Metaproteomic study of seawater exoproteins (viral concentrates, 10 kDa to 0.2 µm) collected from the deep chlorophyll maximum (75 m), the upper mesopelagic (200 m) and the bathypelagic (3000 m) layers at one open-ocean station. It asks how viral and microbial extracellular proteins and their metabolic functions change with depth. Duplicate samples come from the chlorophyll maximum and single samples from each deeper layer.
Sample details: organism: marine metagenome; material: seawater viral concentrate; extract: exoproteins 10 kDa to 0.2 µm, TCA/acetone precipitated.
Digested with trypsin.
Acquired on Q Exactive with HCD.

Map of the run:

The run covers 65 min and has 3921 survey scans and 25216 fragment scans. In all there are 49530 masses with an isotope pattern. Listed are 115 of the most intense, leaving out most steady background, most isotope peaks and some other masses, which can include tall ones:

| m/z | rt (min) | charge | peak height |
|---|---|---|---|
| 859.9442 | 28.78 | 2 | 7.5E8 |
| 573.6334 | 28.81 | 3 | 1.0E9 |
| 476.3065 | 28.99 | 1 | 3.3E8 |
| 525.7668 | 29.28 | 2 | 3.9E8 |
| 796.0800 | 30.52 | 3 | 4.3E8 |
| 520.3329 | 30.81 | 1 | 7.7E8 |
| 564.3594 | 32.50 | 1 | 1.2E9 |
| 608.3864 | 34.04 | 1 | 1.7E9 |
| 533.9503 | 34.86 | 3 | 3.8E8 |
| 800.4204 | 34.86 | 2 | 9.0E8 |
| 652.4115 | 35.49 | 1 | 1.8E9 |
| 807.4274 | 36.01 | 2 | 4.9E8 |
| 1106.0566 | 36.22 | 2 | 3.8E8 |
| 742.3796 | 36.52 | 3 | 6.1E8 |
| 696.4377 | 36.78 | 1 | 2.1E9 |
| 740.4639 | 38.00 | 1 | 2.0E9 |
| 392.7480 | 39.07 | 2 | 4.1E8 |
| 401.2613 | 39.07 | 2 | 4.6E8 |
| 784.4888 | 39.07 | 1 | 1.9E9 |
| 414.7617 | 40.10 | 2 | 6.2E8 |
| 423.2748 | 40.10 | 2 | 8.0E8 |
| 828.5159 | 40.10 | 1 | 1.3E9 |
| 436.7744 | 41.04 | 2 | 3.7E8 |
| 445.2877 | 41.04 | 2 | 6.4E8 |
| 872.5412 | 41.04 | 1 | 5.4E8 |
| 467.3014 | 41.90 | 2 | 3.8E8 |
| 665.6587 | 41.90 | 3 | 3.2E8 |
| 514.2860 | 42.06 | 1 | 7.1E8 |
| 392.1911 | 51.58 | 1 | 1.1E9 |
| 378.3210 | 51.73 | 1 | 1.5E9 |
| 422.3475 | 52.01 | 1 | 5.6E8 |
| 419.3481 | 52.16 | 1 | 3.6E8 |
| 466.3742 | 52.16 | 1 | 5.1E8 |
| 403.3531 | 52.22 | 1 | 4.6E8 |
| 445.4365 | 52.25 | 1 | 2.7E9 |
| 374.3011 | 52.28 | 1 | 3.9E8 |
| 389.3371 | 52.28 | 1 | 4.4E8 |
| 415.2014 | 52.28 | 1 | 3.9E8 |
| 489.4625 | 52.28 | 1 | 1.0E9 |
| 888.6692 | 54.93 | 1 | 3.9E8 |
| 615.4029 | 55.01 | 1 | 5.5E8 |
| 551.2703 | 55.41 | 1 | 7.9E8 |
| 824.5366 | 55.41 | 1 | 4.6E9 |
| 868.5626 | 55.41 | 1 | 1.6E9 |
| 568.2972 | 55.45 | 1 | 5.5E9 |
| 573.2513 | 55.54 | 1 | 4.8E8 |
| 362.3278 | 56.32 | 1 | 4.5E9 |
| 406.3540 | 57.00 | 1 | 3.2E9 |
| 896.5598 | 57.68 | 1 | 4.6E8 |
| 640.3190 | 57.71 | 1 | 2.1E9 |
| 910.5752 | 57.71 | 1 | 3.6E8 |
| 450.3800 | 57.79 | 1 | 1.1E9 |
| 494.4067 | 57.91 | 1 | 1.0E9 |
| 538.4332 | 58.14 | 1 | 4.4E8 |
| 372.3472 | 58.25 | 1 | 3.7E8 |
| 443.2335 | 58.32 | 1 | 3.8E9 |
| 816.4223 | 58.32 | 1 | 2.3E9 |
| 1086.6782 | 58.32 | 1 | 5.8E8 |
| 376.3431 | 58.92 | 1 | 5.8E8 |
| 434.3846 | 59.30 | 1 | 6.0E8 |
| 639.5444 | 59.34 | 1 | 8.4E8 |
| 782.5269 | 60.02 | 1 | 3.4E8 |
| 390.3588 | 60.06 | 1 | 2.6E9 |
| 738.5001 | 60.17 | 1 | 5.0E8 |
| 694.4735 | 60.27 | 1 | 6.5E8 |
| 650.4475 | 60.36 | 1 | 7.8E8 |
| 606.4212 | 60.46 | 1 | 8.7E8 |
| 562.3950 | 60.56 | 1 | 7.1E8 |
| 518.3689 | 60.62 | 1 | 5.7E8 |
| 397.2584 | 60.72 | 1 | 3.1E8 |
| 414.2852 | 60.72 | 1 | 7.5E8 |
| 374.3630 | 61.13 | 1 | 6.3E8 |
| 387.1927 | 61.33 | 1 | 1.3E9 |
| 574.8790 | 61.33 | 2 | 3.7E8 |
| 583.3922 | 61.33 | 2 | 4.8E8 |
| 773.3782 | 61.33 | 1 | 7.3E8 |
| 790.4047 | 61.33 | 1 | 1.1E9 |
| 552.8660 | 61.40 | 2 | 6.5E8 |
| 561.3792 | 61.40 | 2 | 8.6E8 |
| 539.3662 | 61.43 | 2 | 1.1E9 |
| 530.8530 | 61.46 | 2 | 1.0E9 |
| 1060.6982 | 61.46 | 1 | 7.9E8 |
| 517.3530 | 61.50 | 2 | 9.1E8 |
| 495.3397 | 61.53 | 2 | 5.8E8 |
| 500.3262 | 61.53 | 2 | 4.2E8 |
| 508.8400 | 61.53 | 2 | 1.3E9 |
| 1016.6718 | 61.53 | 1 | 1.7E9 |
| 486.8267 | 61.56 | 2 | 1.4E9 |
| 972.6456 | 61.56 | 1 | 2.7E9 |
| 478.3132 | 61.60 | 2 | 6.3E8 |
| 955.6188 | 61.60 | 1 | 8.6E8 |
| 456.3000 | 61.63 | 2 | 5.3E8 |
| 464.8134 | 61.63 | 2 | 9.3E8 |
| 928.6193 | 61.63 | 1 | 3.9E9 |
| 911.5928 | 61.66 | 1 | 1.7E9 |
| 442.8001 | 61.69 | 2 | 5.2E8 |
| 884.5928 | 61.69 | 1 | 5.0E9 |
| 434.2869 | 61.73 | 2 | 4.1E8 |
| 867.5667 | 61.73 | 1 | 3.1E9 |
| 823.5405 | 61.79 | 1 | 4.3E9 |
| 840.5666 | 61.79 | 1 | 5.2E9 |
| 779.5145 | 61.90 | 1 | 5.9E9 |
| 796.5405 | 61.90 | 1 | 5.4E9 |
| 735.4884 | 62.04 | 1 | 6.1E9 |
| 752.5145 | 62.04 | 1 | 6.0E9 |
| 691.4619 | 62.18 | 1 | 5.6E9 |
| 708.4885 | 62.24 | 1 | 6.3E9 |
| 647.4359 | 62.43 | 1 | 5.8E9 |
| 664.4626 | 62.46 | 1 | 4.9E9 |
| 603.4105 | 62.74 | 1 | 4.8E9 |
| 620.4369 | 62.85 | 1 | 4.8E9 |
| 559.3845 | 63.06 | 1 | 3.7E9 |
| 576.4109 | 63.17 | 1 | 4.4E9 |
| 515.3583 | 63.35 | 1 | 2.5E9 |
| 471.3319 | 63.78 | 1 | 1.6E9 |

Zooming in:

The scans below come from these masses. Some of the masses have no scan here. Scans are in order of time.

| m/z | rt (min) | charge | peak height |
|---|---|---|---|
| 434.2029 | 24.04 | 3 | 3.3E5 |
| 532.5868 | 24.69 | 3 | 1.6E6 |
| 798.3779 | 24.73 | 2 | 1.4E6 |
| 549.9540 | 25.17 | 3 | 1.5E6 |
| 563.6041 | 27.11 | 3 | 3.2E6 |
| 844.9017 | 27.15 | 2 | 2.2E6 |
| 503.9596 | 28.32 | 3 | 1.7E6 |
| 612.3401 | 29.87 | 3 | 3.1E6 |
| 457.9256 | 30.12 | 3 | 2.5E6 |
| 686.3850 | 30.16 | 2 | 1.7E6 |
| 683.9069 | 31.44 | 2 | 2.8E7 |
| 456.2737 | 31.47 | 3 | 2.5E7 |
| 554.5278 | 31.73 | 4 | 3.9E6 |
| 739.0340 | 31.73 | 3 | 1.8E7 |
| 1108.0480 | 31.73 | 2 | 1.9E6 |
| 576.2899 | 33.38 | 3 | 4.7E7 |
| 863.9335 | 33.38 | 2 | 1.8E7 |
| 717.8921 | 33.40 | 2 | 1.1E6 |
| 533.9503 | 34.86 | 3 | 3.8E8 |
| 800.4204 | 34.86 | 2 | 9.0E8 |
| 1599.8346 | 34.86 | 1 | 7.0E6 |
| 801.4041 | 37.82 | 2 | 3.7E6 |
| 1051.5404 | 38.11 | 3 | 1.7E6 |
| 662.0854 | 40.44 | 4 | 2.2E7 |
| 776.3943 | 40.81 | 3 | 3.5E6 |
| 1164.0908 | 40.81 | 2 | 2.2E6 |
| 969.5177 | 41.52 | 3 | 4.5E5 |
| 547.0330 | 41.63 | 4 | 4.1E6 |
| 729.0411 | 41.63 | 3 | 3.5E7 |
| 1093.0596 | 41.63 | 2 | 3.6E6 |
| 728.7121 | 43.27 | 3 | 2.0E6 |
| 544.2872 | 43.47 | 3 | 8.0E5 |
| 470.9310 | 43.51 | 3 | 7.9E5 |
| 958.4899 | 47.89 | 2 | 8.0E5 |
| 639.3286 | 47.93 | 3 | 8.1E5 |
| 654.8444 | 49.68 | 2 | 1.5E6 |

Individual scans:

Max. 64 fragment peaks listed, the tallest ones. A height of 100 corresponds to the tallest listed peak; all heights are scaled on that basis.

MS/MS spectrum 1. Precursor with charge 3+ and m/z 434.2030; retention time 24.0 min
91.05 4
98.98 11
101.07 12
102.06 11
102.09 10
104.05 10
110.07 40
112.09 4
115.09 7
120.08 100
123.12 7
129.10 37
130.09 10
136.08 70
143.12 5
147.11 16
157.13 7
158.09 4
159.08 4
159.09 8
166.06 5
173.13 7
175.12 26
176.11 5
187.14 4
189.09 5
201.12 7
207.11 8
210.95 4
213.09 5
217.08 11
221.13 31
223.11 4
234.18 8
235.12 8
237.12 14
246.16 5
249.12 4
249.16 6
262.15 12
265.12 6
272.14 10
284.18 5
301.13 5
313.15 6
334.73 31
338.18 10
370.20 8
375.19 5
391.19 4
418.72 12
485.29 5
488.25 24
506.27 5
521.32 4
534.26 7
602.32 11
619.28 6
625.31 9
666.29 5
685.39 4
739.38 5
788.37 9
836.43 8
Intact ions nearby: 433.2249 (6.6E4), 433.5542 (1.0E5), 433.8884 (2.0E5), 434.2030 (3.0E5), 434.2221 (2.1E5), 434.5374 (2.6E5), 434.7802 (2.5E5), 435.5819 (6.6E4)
Call: TFTYYHPESR
Posterior probability: 99%
Assignments:
120.08 immonium F
136.08 immonium Y
110.07 immonium H
221.13 a2
175.12 y1
488.25 y4
237.12 int. TY-CO
262.15 y2
217.08 int. ES
102.06 immonium E
625.31 y5
788.37 y6
235.12 int. HP
313.15 y5²⁺
265.12 int. TY
301.13 int. YH
189.09 int. ES-CO
112.09 immonium R-NH3
158.09 y1-NH3
391.19 y3
249.12 b2

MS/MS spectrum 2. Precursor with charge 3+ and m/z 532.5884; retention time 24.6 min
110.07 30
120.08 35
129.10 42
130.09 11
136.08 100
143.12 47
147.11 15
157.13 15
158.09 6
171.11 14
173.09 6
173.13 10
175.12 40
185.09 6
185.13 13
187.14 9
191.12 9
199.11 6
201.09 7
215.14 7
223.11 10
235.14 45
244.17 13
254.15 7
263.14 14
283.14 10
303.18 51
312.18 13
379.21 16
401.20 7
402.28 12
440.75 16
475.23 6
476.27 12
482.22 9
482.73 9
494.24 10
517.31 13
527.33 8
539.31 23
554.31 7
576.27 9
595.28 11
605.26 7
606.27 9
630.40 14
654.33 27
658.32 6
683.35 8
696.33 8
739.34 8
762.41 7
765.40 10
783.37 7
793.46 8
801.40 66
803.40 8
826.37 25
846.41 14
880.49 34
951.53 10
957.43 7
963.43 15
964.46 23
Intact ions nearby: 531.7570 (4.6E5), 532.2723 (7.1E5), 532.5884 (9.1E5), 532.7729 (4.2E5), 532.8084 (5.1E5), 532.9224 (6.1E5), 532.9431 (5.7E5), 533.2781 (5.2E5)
Call: GLM[Oxidation]TTIHSYTGDQR
Posterior probability: 99%
Assignments:
136.08 immonium Y
303.18 y2
143.12 a2
175.12 y1
110.07 immonium H
826.37 y7
963.43 y8
171.11 b2
482.22 y8²⁺
576.27 y5
739.34 y6
254.15 b3-CH4SO
475.23 y4
158.09 y1-NH3

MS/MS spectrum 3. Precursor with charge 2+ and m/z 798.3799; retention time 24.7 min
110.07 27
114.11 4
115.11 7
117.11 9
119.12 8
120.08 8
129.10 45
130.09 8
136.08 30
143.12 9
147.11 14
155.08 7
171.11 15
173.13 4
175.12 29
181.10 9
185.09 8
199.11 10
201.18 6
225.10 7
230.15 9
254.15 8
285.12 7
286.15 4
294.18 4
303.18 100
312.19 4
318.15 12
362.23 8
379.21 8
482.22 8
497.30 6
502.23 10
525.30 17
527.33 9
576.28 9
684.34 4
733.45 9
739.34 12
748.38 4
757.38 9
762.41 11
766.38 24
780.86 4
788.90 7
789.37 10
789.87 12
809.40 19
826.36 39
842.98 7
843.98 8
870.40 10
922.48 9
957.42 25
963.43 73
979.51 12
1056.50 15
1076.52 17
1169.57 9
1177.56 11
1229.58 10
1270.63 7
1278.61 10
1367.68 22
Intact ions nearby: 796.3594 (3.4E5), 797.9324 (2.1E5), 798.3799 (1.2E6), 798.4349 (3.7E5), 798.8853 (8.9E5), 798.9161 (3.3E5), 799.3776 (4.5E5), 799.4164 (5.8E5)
The same neutral mass as scan 2, in a different charge state and at about the same time. Shared peaks include that scan's b2, y1, y2, y5, y6, y7, y8 and y8²⁺.
Call: GLM[Oxidation]TTIHSYTGDQR
Posterior probability: 99%
Assignments:
303.18 y2
963.43 y8
826.36 y7
136.08 immonium Y
175.12 y1
110.07 immonium H
766.38 precursor-CH4SO²⁺
1076.52 y9
171.11 b2
318.15 b3
739.34 y6
789.87 precursor-NH3²⁺
1177.56 y10
502.23 b5-H2O
789.37 precursor-H2O²⁺
1278.61 y11
1229.58 b12-CH4SO
143.12 a2
576.28 y5
482.22 y8²⁺
254.15 b3-CH4SO
225.10 int. HS
286.15 y2-NH3

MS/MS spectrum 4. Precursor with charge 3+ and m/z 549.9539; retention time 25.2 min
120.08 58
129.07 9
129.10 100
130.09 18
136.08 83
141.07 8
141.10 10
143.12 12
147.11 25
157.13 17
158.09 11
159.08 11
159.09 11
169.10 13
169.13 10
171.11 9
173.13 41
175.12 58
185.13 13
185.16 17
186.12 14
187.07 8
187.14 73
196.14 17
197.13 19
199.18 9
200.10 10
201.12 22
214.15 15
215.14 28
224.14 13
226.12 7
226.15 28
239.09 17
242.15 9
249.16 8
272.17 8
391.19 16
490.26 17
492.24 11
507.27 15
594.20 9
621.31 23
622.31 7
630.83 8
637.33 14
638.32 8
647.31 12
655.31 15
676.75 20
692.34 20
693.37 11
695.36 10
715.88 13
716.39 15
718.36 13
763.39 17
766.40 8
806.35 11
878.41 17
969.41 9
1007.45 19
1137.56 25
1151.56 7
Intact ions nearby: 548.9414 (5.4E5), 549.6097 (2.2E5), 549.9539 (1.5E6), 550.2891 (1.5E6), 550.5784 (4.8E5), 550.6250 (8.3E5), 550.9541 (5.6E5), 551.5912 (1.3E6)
Call: QLITGKEDAANNFAR
Posterior probability: 99%
Assignments:
120.08 immonium F
175.12 y1
621.31 y5
692.34 y6
1007.45 y9
878.41 y8
763.39 y7
214.15 a2
507.27 y4
224.14 b2-H2O
647.31 y12²⁺
158.09 y1-NH3
242.15 b2

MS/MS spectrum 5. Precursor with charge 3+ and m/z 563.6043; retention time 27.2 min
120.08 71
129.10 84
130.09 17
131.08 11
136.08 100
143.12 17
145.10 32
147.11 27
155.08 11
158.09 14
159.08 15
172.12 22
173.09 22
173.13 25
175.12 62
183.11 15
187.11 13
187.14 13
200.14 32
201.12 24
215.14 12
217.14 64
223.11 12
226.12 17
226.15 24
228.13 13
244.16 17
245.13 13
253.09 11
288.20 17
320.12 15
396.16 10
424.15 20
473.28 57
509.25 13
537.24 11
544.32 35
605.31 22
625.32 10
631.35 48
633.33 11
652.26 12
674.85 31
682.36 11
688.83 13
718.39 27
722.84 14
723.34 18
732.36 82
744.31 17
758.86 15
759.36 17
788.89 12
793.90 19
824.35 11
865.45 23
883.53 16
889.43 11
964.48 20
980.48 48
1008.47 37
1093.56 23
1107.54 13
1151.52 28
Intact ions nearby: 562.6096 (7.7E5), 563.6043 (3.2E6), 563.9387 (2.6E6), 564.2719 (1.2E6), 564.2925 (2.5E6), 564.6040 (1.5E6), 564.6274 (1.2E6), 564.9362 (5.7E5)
Call: MISSYVGENKEFER
Posterior probability: 90%
Assignments:
136.08 immonium Y
120.08 immonium F
217.14 a2
175.12 y1
1008.47 y8
723.34 y12²⁺ M+1
226.12 y3²⁺
722.84 y12²⁺
158.09 y1-NH3
1107.54 y9
245.13 b2

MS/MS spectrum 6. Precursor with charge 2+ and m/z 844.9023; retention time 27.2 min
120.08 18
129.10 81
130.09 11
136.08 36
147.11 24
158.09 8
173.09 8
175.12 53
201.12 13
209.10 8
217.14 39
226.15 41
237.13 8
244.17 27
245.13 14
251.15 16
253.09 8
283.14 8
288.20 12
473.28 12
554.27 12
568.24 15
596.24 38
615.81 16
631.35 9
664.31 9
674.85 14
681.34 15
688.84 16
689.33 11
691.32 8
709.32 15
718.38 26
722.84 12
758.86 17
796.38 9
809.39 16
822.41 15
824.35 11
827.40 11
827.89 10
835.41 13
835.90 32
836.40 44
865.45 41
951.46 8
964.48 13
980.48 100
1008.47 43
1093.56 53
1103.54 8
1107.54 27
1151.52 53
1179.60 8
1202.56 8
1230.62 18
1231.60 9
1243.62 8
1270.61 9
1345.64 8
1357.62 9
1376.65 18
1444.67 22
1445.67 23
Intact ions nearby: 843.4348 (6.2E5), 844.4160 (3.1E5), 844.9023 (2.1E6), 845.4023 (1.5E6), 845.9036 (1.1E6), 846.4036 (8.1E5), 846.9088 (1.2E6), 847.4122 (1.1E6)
Same neutral mass as scan 5, in a different charge state and at about the same time. Recurring here: that scan's b2, y1, y8, y9 and y12²⁺.
Call: MISSYVGENKEFER
Posterior probability: 99%
Assignments:
175.12 y1
836.40 precursor-NH3²⁺
1008.47 y8
217.14 a2
136.08 immonium Y
835.90 precursor-H2O²⁺
1107.54 y9
1445.67 y12 M+1
1444.67 y12
120.08 immonium F
822.41 y6
681.34 b6
245.13 b2
554.27 y9²⁺
722.84 y12²⁺
1270.61 y10
1357.62 y11
951.46 y7
158.09 y1-NH3

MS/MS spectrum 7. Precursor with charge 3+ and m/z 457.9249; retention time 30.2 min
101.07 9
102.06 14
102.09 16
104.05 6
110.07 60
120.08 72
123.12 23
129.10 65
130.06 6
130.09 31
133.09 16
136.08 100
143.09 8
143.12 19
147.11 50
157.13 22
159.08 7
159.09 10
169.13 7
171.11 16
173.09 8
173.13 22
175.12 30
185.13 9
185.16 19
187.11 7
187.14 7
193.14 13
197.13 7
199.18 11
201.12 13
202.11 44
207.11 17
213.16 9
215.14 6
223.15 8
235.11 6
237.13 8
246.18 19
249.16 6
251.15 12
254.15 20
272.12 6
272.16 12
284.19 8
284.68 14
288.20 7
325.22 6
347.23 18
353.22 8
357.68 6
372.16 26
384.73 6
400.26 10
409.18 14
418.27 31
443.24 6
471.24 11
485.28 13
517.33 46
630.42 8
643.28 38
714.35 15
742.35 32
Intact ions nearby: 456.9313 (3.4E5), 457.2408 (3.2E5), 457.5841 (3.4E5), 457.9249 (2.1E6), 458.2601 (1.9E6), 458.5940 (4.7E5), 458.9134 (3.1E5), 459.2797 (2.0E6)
Call: YAHVGDVIVATVK
Posterior probability: 99%
Assignments:
136.08 immonium Y
129.10 y1-H2O
110.07 immonium H
147.11 y1
517.33 y5
643.28 b6
742.35 b7
418.27 y4
130.09 y1-NH3
372.16 b3
254.15 int. VAT-H2O
185.16 int. VI-CO
143.12 int. VA-CO
246.18 y2
347.23 y3
207.11 a2
171.11 int. VA
714.35 a7
409.18 int. HVGD
201.12 y4-NH3²⁺
272.16 int. VAT
471.24 b4
400.26 y4-H2O
213.16 int. VI
237.13 int. HV
630.42 y6
173.09 int. AT
235.11 b2
272.12 int. VGD
443.24 a4

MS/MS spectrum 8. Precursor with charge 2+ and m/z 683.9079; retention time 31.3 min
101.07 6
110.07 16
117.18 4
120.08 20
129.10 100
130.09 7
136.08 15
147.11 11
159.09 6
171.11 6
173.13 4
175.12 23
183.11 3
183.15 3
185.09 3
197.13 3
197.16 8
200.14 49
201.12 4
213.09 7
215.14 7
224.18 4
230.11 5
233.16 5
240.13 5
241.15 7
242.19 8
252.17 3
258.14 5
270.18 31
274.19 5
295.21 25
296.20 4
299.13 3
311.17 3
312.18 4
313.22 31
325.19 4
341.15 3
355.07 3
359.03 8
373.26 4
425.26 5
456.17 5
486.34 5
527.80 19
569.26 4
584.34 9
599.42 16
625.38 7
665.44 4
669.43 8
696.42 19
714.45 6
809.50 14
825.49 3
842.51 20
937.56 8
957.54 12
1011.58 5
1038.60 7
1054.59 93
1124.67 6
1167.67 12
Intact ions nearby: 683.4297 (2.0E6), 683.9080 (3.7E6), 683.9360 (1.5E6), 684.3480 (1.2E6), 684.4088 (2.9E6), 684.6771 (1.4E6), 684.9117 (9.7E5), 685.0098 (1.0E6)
Call: AKLPDQDILVVR
Posterior probability: 99%
Assignments:
1054.59 y9
200.14 b2
313.22 b3
295.21 b3-H2O
175.12 y1
842.51 y7
527.80 y9²⁺
599.42 y5
1167.67 y10
957.54 y8
584.34 y10²⁺
242.19 int. KL
213.09 int. PD
101.07 immonium Q
714.45 y6
486.34 y4
274.19 y2
456.17 int. PDQD
296.20 b3-NH3
569.26 int. PDQDI
373.26 y3
825.49 y7-NH3
185.09 int. PD-CO
183.11 b2-NH3
341.15 int. PDQ

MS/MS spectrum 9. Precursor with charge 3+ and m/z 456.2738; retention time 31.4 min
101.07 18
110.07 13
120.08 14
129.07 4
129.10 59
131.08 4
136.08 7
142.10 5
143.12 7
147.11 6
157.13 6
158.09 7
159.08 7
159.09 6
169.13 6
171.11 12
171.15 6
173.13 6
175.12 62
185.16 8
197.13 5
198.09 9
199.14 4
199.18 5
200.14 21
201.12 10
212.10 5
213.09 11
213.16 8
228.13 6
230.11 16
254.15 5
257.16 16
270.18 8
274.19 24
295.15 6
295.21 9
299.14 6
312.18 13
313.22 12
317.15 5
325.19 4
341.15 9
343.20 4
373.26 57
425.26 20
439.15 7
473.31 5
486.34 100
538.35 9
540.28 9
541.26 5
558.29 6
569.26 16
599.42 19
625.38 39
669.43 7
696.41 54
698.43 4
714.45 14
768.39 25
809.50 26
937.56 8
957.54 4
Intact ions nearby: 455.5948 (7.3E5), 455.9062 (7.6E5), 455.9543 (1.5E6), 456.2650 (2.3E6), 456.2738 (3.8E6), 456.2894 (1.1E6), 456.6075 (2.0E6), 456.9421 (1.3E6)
Same neutral mass as scan 8, in a different charge state and at about the same time. Shared peaks include scan 8's b3, y1, y2, y3, y4, y5, y6 and y8.
Call: AKLPDQDILVVR
Posterior probability: 99%
Assignments:
486.34 y4
175.12 y1
373.26 y3
768.39 b7
274.19 y2
200.14 b2
599.42 y5
101.07 immonium Q
257.16 y2-NH3
569.26 int. PDQDI
714.45 y6
313.22 b3
213.09 int. PD
295.21 b3-H2O
341.15 int. PDQ
185.16 int. LV-CO
213.16 int. LV
158.09 y1-NH3
171.15 int. VV-CO
197.13 b4-NH3²⁺
254.15 b5-H2O²⁺
957.54 y8
199.14 int. VV

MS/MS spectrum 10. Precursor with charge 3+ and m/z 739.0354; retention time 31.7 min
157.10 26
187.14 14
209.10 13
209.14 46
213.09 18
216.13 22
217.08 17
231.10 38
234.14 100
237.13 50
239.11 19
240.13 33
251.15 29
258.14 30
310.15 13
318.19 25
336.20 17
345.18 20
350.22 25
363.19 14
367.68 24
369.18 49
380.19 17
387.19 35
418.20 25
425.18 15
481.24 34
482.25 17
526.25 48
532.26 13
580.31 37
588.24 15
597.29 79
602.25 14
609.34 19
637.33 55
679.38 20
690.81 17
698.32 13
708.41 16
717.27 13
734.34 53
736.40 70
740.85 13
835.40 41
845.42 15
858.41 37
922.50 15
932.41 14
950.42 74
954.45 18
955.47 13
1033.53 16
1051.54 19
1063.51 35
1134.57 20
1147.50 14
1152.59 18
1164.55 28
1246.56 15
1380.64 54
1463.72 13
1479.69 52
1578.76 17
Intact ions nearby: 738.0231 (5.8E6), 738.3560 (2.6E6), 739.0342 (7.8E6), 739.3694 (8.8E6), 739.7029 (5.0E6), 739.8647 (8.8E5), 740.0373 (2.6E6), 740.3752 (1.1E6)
Call: GVTEIHVVSETLDVHAYESK picked at isotope +2
Posterior probability: 90%
Assignments:
234.14 y2
597.29 y5
736.40 b7
637.33 b6
734.34 y6
237.13 int. HV
369.18 b4-H2O
526.25 y4
209.14 int. HV-CO
231.10 int. TE
387.19 b4
481.24 int. TEIH
240.13 b3-H2O
258.14 b3
251.15 int. IH
157.10 b2
350.22 int. IHV
367.68 y6²⁺
216.13 y2-H2O
345.18 y3-H2O
1134.57 b11-H2O
1051.54 b10
609.34 a6
213.09 int. TE-H2O
1152.59 b11
217.08 int. SE
380.19 int. EIH
336.20 int. HVV
1033.53 b10-H2O
922.50 b9
363.19 y3
209.10 int. HA

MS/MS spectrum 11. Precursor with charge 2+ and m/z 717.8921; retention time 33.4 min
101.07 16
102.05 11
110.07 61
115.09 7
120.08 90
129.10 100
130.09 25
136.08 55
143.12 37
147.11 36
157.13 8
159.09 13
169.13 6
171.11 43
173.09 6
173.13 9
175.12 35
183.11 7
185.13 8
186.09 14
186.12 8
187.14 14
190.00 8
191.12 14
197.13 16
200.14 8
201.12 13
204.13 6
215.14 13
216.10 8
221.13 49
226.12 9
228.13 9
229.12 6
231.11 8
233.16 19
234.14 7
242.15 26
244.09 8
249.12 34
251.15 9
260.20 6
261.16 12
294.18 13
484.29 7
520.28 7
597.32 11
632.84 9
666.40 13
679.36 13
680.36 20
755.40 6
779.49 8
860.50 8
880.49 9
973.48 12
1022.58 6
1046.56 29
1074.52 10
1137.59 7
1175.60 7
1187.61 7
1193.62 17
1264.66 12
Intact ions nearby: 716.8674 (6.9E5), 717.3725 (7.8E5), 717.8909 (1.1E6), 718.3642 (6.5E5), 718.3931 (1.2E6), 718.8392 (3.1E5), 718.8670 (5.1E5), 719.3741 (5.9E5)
Call: AVAFGEALRPEFK
Posterior probability: 99%
Assignments:
129.10 y1-H2O
120.08 immonium F
171.11 b2
143.12 a2
147.11 y1
1046.56 y9
242.15 b3
130.09 y1-NH3
1193.62 y10
294.18 y2
1264.66 y11
597.32 y10²⁺
102.05 immonium E
632.84 y11²⁺
860.50 y7
520.28 y4

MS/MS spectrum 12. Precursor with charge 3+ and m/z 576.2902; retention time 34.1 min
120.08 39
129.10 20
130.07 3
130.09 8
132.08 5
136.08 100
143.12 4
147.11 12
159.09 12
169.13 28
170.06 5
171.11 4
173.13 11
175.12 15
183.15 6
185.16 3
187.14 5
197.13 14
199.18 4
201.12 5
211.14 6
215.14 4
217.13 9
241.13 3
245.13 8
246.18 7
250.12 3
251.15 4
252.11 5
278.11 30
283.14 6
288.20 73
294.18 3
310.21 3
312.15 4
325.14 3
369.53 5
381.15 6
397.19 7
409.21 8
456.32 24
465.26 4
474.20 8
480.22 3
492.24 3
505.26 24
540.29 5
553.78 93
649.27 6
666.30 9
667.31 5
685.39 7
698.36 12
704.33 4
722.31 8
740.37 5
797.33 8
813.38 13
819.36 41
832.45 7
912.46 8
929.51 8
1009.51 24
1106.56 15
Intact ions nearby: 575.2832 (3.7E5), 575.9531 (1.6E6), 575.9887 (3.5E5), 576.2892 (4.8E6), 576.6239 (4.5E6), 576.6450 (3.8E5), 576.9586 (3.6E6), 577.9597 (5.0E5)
Call: GGYFPVPPVDSAHDIR
Posterior probability: 99%
Assignments:
136.08 immonium Y
553.78 y10²⁺
288.20 y2
120.08 immonium F
278.11 b3
169.13 int. PV-CO
1009.51 y9
505.26 y9²⁺
175.12 y1
1106.56 y10
197.13 int. PV
813.38 y7
698.36 y6
217.13 int. FP-CO
245.13 int. FP
409.21 int. PPVD
912.46 y8
540.29 y4
312.15 int. PVD
294.18 int. PVP
250.12 a3

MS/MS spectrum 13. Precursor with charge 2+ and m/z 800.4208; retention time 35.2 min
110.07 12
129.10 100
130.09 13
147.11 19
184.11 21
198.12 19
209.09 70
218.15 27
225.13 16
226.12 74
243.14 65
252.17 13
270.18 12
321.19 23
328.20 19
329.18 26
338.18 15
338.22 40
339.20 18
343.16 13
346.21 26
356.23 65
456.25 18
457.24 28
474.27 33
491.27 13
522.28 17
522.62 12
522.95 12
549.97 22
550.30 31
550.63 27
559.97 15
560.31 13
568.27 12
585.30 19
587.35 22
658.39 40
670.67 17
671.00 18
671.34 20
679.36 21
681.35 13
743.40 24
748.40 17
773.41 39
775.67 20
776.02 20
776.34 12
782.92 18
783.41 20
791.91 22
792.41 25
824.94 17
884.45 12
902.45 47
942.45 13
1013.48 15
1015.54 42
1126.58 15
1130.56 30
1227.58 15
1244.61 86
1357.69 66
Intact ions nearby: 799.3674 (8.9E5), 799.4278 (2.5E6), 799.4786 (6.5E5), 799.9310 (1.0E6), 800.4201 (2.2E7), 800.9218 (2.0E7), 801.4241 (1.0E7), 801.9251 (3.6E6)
Call: NKLNDLEDALQQAK
Posterior probability: 99%
Assignments:
129.10 y1-H2O
1244.61 y11
226.12 b2-NH3
1357.69 y12
356.23 b3
243.14 b2
902.45 y8
1015.54 y9
658.39 y6
338.22 b3-H2O
773.41 y7
474.27 y4
1130.56 y10
457.24 y4-NH3
218.15 y2
329.18 y3-NH3
346.21 y3
792.41 precursor-NH3²⁺ M+1
743.40 y13²⁺
791.91 precursor-NH3²⁺
587.35 y5
679.36 y12²⁺
147.11 y1
328.20 y3-H2O
585.30 b5
456.25 y4-H2O
339.20 b3-NH3
225.13 b2-H2O
1013.48 b9
1227.58 y11-NH3
343.16 int. LND
942.45 b8
130.09 y1-NH3
681.35 b6-NH3
568.27 b5-NH3
884.45 y8-H2O

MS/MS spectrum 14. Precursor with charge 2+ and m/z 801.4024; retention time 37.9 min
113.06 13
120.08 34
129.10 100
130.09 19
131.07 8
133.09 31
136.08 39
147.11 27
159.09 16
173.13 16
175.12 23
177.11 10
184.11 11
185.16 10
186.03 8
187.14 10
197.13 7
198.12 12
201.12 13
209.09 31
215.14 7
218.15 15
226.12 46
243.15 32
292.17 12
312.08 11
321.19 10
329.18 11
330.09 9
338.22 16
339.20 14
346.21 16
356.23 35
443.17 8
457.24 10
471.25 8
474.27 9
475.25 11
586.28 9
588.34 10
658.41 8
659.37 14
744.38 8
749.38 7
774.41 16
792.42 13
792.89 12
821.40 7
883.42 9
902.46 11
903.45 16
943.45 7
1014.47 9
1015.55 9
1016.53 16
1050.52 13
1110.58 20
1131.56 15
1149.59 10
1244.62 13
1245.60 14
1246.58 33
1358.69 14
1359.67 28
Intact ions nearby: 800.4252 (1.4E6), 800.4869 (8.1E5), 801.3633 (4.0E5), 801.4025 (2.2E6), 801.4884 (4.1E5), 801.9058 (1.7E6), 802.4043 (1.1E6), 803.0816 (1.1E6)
Relative to scan 13, the neutral mass is about 1.96 Da heavier. Shared peaks include scan 13's b2, b3, y1, y2 and y3. Moved by the same mass, divided by the ion's charge: that scan's y11 to 1246.58, y12 to 1359.67, y13²⁺ to 744.38.
Call: NKLN[Deamidated]DLEDALQ[Deamidated]QAK
Posterior probability: 90%
Alternative assignments: NKLN[Deamidated]DLEDALQQ[Deamidated]AK - 5%
Assignments for the leading candidate:
129.10 y1-H2O
226.12 b2-NH3
356.23 b3
1246.58 y11
243.15 b2
1359.67 y12
147.11 y1
130.09 y1-NH3
903.45 y8
1016.53 y9
346.21 y3
774.41 y7
338.22 b3-H2O
1131.56 y10
218.15 y2
339.20 b3-NH3
659.37 y6
201.12 y2-NH3
792.89 precursor-NH3²⁺
475.25 y4
329.18 y3-NH3
588.34 y5
457.24 y4-H2O
1014.47 b9
586.28 b5
471.25 b4
744.38 y13²⁺
943.45 b8

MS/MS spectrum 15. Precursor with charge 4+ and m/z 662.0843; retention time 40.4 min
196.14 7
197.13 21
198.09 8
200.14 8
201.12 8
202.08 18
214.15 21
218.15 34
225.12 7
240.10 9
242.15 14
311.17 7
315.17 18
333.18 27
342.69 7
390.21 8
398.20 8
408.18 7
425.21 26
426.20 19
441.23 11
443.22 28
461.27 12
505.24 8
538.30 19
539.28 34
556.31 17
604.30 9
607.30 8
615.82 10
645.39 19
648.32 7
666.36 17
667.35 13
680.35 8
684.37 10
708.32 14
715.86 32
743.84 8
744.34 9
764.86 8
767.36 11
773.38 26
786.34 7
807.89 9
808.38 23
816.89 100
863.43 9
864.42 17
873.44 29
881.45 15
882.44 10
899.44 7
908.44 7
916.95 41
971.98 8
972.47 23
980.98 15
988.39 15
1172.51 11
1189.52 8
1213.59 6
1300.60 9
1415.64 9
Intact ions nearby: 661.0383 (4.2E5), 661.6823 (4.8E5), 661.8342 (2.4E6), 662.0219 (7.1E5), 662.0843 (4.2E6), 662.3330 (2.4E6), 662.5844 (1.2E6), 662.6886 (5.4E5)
Call: QISNLQQSISDAEQRGEN[Deamidated]ALKDAK picked at isotope +1
Posterior probability: 90%
Assignments:
816.89 y15²⁺
916.95 y17²⁺
539.28 b5-NH3
218.15 y2
715.86 y13²⁺
873.44 y16²⁺
443.22 b4
333.18 y3
773.38 y14²⁺
425.21 b4-H2O
808.38 y15-NH3²⁺
972.47 y18-NH3²⁺
214.15 a2
426.20 b4-NH3
645.39 y6
538.30 b5-H2O
315.17 y3-H2O
202.08 int. SN
556.31 b5
666.36 b6-H2O
980.98 y18²⁺
881.45 b8-H2O
242.15 b2
667.35 b6-NH3
461.27 y4
882.44 b8-NH3
684.37 b6
615.82 y11²⁺
807.89 y15-H2O²⁺
680.35 y12²⁺
201.12 y2-NH3
764.86 y14-NH3²⁺
200.14 y2-H2O
971.98 y18-H2O²⁺
311.17 b3-H2O
225.12 b2-NH3
908.44 y17-NH3²⁺

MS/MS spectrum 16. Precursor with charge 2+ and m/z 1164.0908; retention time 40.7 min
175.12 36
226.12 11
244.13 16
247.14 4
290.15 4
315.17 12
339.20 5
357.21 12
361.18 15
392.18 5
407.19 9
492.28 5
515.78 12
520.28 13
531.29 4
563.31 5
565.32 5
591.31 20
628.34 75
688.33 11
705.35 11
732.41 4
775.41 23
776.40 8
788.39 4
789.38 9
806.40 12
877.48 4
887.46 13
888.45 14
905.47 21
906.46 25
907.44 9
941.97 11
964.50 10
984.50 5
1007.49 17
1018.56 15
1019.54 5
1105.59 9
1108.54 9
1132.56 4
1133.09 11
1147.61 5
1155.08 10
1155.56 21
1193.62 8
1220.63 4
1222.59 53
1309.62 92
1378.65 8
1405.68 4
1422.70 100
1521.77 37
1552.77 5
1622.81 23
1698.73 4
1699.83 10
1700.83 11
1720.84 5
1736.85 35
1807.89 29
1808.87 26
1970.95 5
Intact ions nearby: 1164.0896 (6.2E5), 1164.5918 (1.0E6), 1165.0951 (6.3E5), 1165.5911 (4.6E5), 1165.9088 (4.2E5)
Call: KDLYGN[Deamidated]IVLSGGTTMFPGIADR picked at isotope +1
Posterior probability: 90%
Assignments:
1422.70 y14
1309.62 y13
628.34 y6
1222.59 y12
1521.77 y15
175.12 y1
775.41 y7
1007.49 y9
244.13 b2
361.18 y3
520.28 b4
357.21 b3
315.17 int. LSGG
226.12 b2-H2O
1155.08 precursor-NH3²⁺
1108.54 y10
392.18 int. DLY
339.20 b3-H2O
492.28 a4
788.39 b7-NH3
290.15 y2
531.29 y5
1405.68 y14-NH3

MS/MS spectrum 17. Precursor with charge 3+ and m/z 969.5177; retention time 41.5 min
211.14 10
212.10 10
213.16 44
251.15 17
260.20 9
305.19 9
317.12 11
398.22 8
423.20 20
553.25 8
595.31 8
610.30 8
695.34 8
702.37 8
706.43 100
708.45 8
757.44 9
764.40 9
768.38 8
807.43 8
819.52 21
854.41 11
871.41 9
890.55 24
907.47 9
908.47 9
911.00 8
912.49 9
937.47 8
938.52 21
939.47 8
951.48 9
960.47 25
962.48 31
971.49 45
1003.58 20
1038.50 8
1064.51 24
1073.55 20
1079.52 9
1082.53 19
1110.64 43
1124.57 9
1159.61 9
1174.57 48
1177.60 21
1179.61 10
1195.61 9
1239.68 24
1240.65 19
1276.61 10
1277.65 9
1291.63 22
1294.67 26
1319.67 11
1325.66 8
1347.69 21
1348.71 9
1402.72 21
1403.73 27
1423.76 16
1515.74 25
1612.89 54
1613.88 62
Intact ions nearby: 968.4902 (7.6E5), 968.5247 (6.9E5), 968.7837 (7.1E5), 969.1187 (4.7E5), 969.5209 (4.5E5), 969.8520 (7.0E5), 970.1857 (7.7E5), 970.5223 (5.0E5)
Call: IVLDSGDGVTHTVPIYEGYALPHAILR
Posterior probability: 90%
Assignments:
706.43 y6
1613.88 y14 M+1
1612.89 y14
213.16 b2
1110.64 y10
1294.67 b13
1239.68 y11
890.55 y8
819.52 y7
1177.60 b12-H2O
1347.69 y25²⁺
1195.61 b12
305.19 y5²⁺
939.47 b10-H2O

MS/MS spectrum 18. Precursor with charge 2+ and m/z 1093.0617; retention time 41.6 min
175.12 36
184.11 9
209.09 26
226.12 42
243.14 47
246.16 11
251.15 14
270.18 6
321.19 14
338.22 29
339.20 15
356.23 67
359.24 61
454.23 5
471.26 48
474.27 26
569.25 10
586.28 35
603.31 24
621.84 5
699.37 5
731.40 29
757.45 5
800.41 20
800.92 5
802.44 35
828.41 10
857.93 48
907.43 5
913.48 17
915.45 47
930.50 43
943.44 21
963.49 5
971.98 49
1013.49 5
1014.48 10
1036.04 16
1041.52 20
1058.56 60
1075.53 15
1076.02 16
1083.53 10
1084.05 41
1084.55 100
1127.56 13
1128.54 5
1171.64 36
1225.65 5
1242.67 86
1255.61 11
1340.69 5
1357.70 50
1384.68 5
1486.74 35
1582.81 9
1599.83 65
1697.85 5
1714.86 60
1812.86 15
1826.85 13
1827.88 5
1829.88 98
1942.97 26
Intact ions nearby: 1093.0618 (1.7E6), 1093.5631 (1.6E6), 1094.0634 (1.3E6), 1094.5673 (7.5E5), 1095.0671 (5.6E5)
Compared with scan 14, this peptide measures about 583.32 Da heavier. Recurring here: scan 14's b2, b3, b4, b5, b8 and b9. Moved by the same mass: scan 14's y4 to 1058.56 (y9 here), y5 to 1171.64 (y10 here), y6 to 1242.67 (y11 here), y7 to 1357.70 (y12 here), y8 to 1486.74 (y13 here).
Call: NKLN[Deamidated]DLEDALQQAKEDLAR
Posterior probability: 99%
Assignments:
1084.55 precursor-NH3²⁺
1829.88 y16
1242.67 y11
356.23 b3
1599.83 y14
359.24 y3
1714.86 y15
1058.56 y9
1357.70 y12
971.98 y17²⁺
857.93 y15²⁺
471.26 b4
915.45 y16²⁺
243.14 b2
930.50 y8
226.12 b2-NH3
1084.05 precursor-H2O²⁺
175.12 y1
1171.64 y10
1486.74 y13
586.28 b5
802.44 y7
731.40 y6
338.22 b3-H2O
1942.97 y17
474.27 y4
603.31 y5
943.44 b8
800.41 y14²⁺
1041.52 y9-NH3
913.48 y8-NH3
1036.04 y18²⁺
1812.86 y16-NH3
339.20 b3-NH3
1826.85 b16
1127.56 b10
246.16 y2
1255.61 b11
828.41 b7
1014.48 b9
569.25 b5-NH3
1582.81 b14
454.23 b4-NH3
699.37 b6
1697.85 y15-NH3
963.49 y17-NH3²⁺
621.84 y11²⁺
1340.69 y12-NH3
1225.65 y11-NH3

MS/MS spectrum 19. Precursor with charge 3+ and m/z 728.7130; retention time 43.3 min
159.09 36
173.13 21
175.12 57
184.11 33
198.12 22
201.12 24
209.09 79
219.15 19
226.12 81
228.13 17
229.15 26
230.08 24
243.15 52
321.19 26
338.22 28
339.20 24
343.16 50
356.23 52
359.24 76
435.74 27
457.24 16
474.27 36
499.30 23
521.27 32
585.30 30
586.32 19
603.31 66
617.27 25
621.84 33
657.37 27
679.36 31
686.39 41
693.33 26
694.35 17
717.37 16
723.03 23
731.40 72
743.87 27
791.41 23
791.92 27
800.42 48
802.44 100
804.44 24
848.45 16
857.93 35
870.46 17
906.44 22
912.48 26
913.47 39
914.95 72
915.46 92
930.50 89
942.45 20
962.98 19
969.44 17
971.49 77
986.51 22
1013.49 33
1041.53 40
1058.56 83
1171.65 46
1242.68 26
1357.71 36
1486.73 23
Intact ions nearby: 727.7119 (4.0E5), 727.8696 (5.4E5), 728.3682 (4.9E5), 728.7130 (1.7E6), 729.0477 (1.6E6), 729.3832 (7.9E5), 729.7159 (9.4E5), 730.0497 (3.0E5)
Compared with scan 18, this peptide measures about 0.99 Da lighter. Recurring here: that scan's y9, y10, y11, y11²⁺, y12, y13, y14²⁺ and y15²⁺. Shifted by that mass, divided by the ion's charge: scan 18's b5 to 585.30, b8 to 942.45, b9 to 1013.49, y16²⁺ to 914.95, y17²⁺ to 971.49.
Call: NKLNDLEDALQQAKEDLAR
Posterior probability: 99%
Assignments:
802.44 y7
915.46 y16²⁺ M+1
930.50 y8
1058.56 y9
226.12 b2-NH3
971.49 y17²⁺
359.24 y3
914.95 y16²⁺
731.40 y6
603.31 y5
175.12 y1
243.15 b2
356.23 b3
343.16 int. LND
800.42 y14²⁺
1171.65 y10
1041.53 y9-NH3
913.47 y8-NH3
474.27 y4
1357.71 y12
857.93 y15²⁺
621.84 y11²⁺
1013.49 b9
521.27 y9-NH3²⁺
679.36 y12²⁺
585.30 b5
338.22 b3-H2O
743.87 y13²⁺
791.92 b14²⁺ M+1
1242.68 y11
230.08 int. ND
339.20 b3-NH3
723.03 precursor-NH3³⁺
1486.73 y13
791.41 b14²⁺
906.44 y16-NH3²⁺
942.45 b8
962.98 y17-NH3²⁺
228.13 int. LN
457.24 y4-NH3

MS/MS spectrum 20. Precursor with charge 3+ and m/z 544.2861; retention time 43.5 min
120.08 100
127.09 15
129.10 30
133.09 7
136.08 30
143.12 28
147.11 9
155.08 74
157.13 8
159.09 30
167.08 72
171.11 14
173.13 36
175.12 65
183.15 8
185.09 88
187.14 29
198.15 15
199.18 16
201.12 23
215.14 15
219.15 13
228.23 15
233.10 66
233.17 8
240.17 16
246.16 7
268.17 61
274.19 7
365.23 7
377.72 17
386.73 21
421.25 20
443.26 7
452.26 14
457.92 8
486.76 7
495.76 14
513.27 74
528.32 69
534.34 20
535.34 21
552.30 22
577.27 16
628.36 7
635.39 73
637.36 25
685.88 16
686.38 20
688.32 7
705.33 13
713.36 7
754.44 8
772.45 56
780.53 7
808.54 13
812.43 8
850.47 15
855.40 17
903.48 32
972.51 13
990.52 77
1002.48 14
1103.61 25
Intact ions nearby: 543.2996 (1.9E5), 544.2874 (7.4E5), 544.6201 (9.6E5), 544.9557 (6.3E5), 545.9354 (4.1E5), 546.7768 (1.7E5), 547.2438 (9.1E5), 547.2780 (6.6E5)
Call: none found

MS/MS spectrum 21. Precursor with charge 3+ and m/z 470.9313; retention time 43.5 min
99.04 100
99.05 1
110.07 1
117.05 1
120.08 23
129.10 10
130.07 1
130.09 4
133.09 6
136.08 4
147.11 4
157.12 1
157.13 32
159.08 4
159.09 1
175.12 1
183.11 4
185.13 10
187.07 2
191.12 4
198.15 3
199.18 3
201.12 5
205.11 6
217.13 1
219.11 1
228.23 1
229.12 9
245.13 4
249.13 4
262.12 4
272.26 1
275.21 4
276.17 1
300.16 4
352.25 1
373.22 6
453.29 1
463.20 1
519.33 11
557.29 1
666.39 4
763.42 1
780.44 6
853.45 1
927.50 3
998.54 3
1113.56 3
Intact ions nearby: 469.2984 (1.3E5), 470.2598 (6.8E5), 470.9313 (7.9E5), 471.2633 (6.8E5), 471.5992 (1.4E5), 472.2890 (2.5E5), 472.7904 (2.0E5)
Call: ALLDAFNFPFKK
Posterior probability: 99%
Assignments:
157.13 a2
120.08 immonium F
519.33 y4
129.10 y1-H2O
185.13 b2
780.44 y6
373.22 int. PFK
147.11 y1
130.09 y1-NH3
300.16 int. LDA
275.21 y2
666.39 y5
927.50 y7
1113.56 y9
998.54 y8
763.42 y6-NH3
557.29 y9²⁺

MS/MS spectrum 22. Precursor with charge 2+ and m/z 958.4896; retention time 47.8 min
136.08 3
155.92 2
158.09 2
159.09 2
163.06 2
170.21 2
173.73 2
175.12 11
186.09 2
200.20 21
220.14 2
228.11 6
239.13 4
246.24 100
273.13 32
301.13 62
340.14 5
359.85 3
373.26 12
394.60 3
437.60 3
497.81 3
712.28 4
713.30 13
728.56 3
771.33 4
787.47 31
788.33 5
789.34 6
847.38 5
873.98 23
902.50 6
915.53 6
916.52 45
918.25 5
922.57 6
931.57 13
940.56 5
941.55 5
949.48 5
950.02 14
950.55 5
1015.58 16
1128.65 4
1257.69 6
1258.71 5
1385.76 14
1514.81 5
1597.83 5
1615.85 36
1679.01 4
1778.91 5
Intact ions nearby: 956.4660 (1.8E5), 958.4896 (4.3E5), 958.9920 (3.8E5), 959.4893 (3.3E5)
Call: HYTEGAELIDSVLDVVR
Posterior probability: 99%
Assignments:
301.13 b2
1615.85 y15
273.13 a2
787.47 y7
1015.58 y9
1385.76 y13
373.26 y3
175.12 y1
902.50 y8
1257.69 y11
1514.81 y14
1778.91 y16
1597.83 y15-H2O
788.33 b7
949.48 precursor-H2O²⁺
1128.65 y10
136.08 immonium Y
158.09 y1-NH3

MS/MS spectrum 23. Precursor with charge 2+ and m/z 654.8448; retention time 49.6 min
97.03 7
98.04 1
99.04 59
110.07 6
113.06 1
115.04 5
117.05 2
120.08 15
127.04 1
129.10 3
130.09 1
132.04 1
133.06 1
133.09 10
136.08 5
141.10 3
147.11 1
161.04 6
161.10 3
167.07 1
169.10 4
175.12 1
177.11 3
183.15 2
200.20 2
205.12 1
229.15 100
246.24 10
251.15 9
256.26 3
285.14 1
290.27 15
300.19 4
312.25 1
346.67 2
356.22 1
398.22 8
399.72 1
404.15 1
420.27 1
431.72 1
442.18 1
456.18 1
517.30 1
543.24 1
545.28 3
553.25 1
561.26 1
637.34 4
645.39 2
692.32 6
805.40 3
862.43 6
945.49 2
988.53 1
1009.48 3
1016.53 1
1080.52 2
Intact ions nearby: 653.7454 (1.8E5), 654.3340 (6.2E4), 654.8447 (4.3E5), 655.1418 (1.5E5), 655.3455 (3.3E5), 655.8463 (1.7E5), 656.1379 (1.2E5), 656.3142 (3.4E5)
Call: LHFFM[Oxidation]IGFAPL
Posterior probability: 99%
Assignments:
229.15 y2
120.08 immonium F
251.15 b2
398.22 b3
862.43 b7
692.32 b5
110.07 immonium H
300.19 y3
169.10 int. AP
545.28 b4
805.40 b6
1009.48 b8
141.10 int. AP-CO
346.67 b5²⁺
1080.52 b9
945.49 b8-CH4SO
285.14 int. HF
1016.53 b9-CH4SO
442.18 int. FFM[Oxidation]
431.72 b7²⁺

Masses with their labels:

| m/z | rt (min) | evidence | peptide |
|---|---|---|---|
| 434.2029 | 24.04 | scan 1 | TFTYYHPESR |
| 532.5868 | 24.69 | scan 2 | GLM[Oxidation]TTIHSYTGDQR |
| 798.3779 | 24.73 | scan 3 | GLM[Oxidation]TTIHSYTGDQR |
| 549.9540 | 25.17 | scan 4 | QLITGKEDAANNFAR |
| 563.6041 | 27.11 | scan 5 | MISSYVGENKEFER |
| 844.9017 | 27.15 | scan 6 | MISSYVGENKEFER |
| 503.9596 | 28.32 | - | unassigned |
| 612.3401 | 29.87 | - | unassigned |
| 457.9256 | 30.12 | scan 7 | YAHVGDVIVATVK |
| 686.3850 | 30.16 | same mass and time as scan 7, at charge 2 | YAHVGDVIVATVK |
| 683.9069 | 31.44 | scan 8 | AKLPDQDILVVR |
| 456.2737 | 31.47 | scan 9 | AKLPDQDILVVR |
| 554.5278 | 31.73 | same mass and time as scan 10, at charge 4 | GVTEIHVVSETLDVHAYESK picked at isotope +2 |
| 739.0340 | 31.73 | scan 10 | GVTEIHVVSETLDVHAYESK picked at isotope +2 |
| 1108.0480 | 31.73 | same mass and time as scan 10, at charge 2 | GVTEIHVVSETLDVHAYESK picked at isotope +2 |
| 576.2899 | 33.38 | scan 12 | GGYFPVPPVDSAHDIR |
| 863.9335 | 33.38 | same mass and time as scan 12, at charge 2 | GGYFPVPPVDSAHDIR |
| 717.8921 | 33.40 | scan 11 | AVAFGEALRPEFK |
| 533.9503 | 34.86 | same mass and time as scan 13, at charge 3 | NKLNDLEDALQQAK |
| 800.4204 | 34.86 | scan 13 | NKLNDLEDALQQAK |
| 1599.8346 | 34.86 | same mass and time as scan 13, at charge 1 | NKLNDLEDALQQAK |
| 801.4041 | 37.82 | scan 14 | NKLN[Deamidated]DLEDALQ[Deamidated]QAK (site uncertain) |
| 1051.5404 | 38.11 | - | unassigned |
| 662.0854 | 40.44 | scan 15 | QISNLQQSISDAEQRGEN[Deamidated]ALKDAK picked at isotope +1 |
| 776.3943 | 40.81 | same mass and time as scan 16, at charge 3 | KDLYGN[Deamidated]IVLSGGTTMFPGIADR picked at isotope +1 |
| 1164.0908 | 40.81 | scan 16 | KDLYGN[Deamidated]IVLSGGTTMFPGIADR picked at isotope +1 |
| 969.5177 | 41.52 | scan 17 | IVLDSGDGVTHTVPIYEGYALPHAILR |
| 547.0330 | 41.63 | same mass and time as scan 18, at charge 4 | NKLN[Deamidated]DLEDALQQAKEDLAR |
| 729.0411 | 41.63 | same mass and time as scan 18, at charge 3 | NKLN[Deamidated]DLEDALQQAKEDLAR |
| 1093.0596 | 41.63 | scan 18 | NKLN[Deamidated]DLEDALQQAKEDLAR |
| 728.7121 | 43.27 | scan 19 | NKLNDLEDALQQAKEDLAR |
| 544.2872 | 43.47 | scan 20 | unassigned |
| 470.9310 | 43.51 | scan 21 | ALLDAFNFPFKK |
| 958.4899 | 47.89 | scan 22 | HYTEGAELIDSVLDVVR |
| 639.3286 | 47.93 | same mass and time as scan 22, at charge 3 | HYTEGAELIDSVLDVVR |
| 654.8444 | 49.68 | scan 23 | LHFFM[Oxidation]IGFAPL |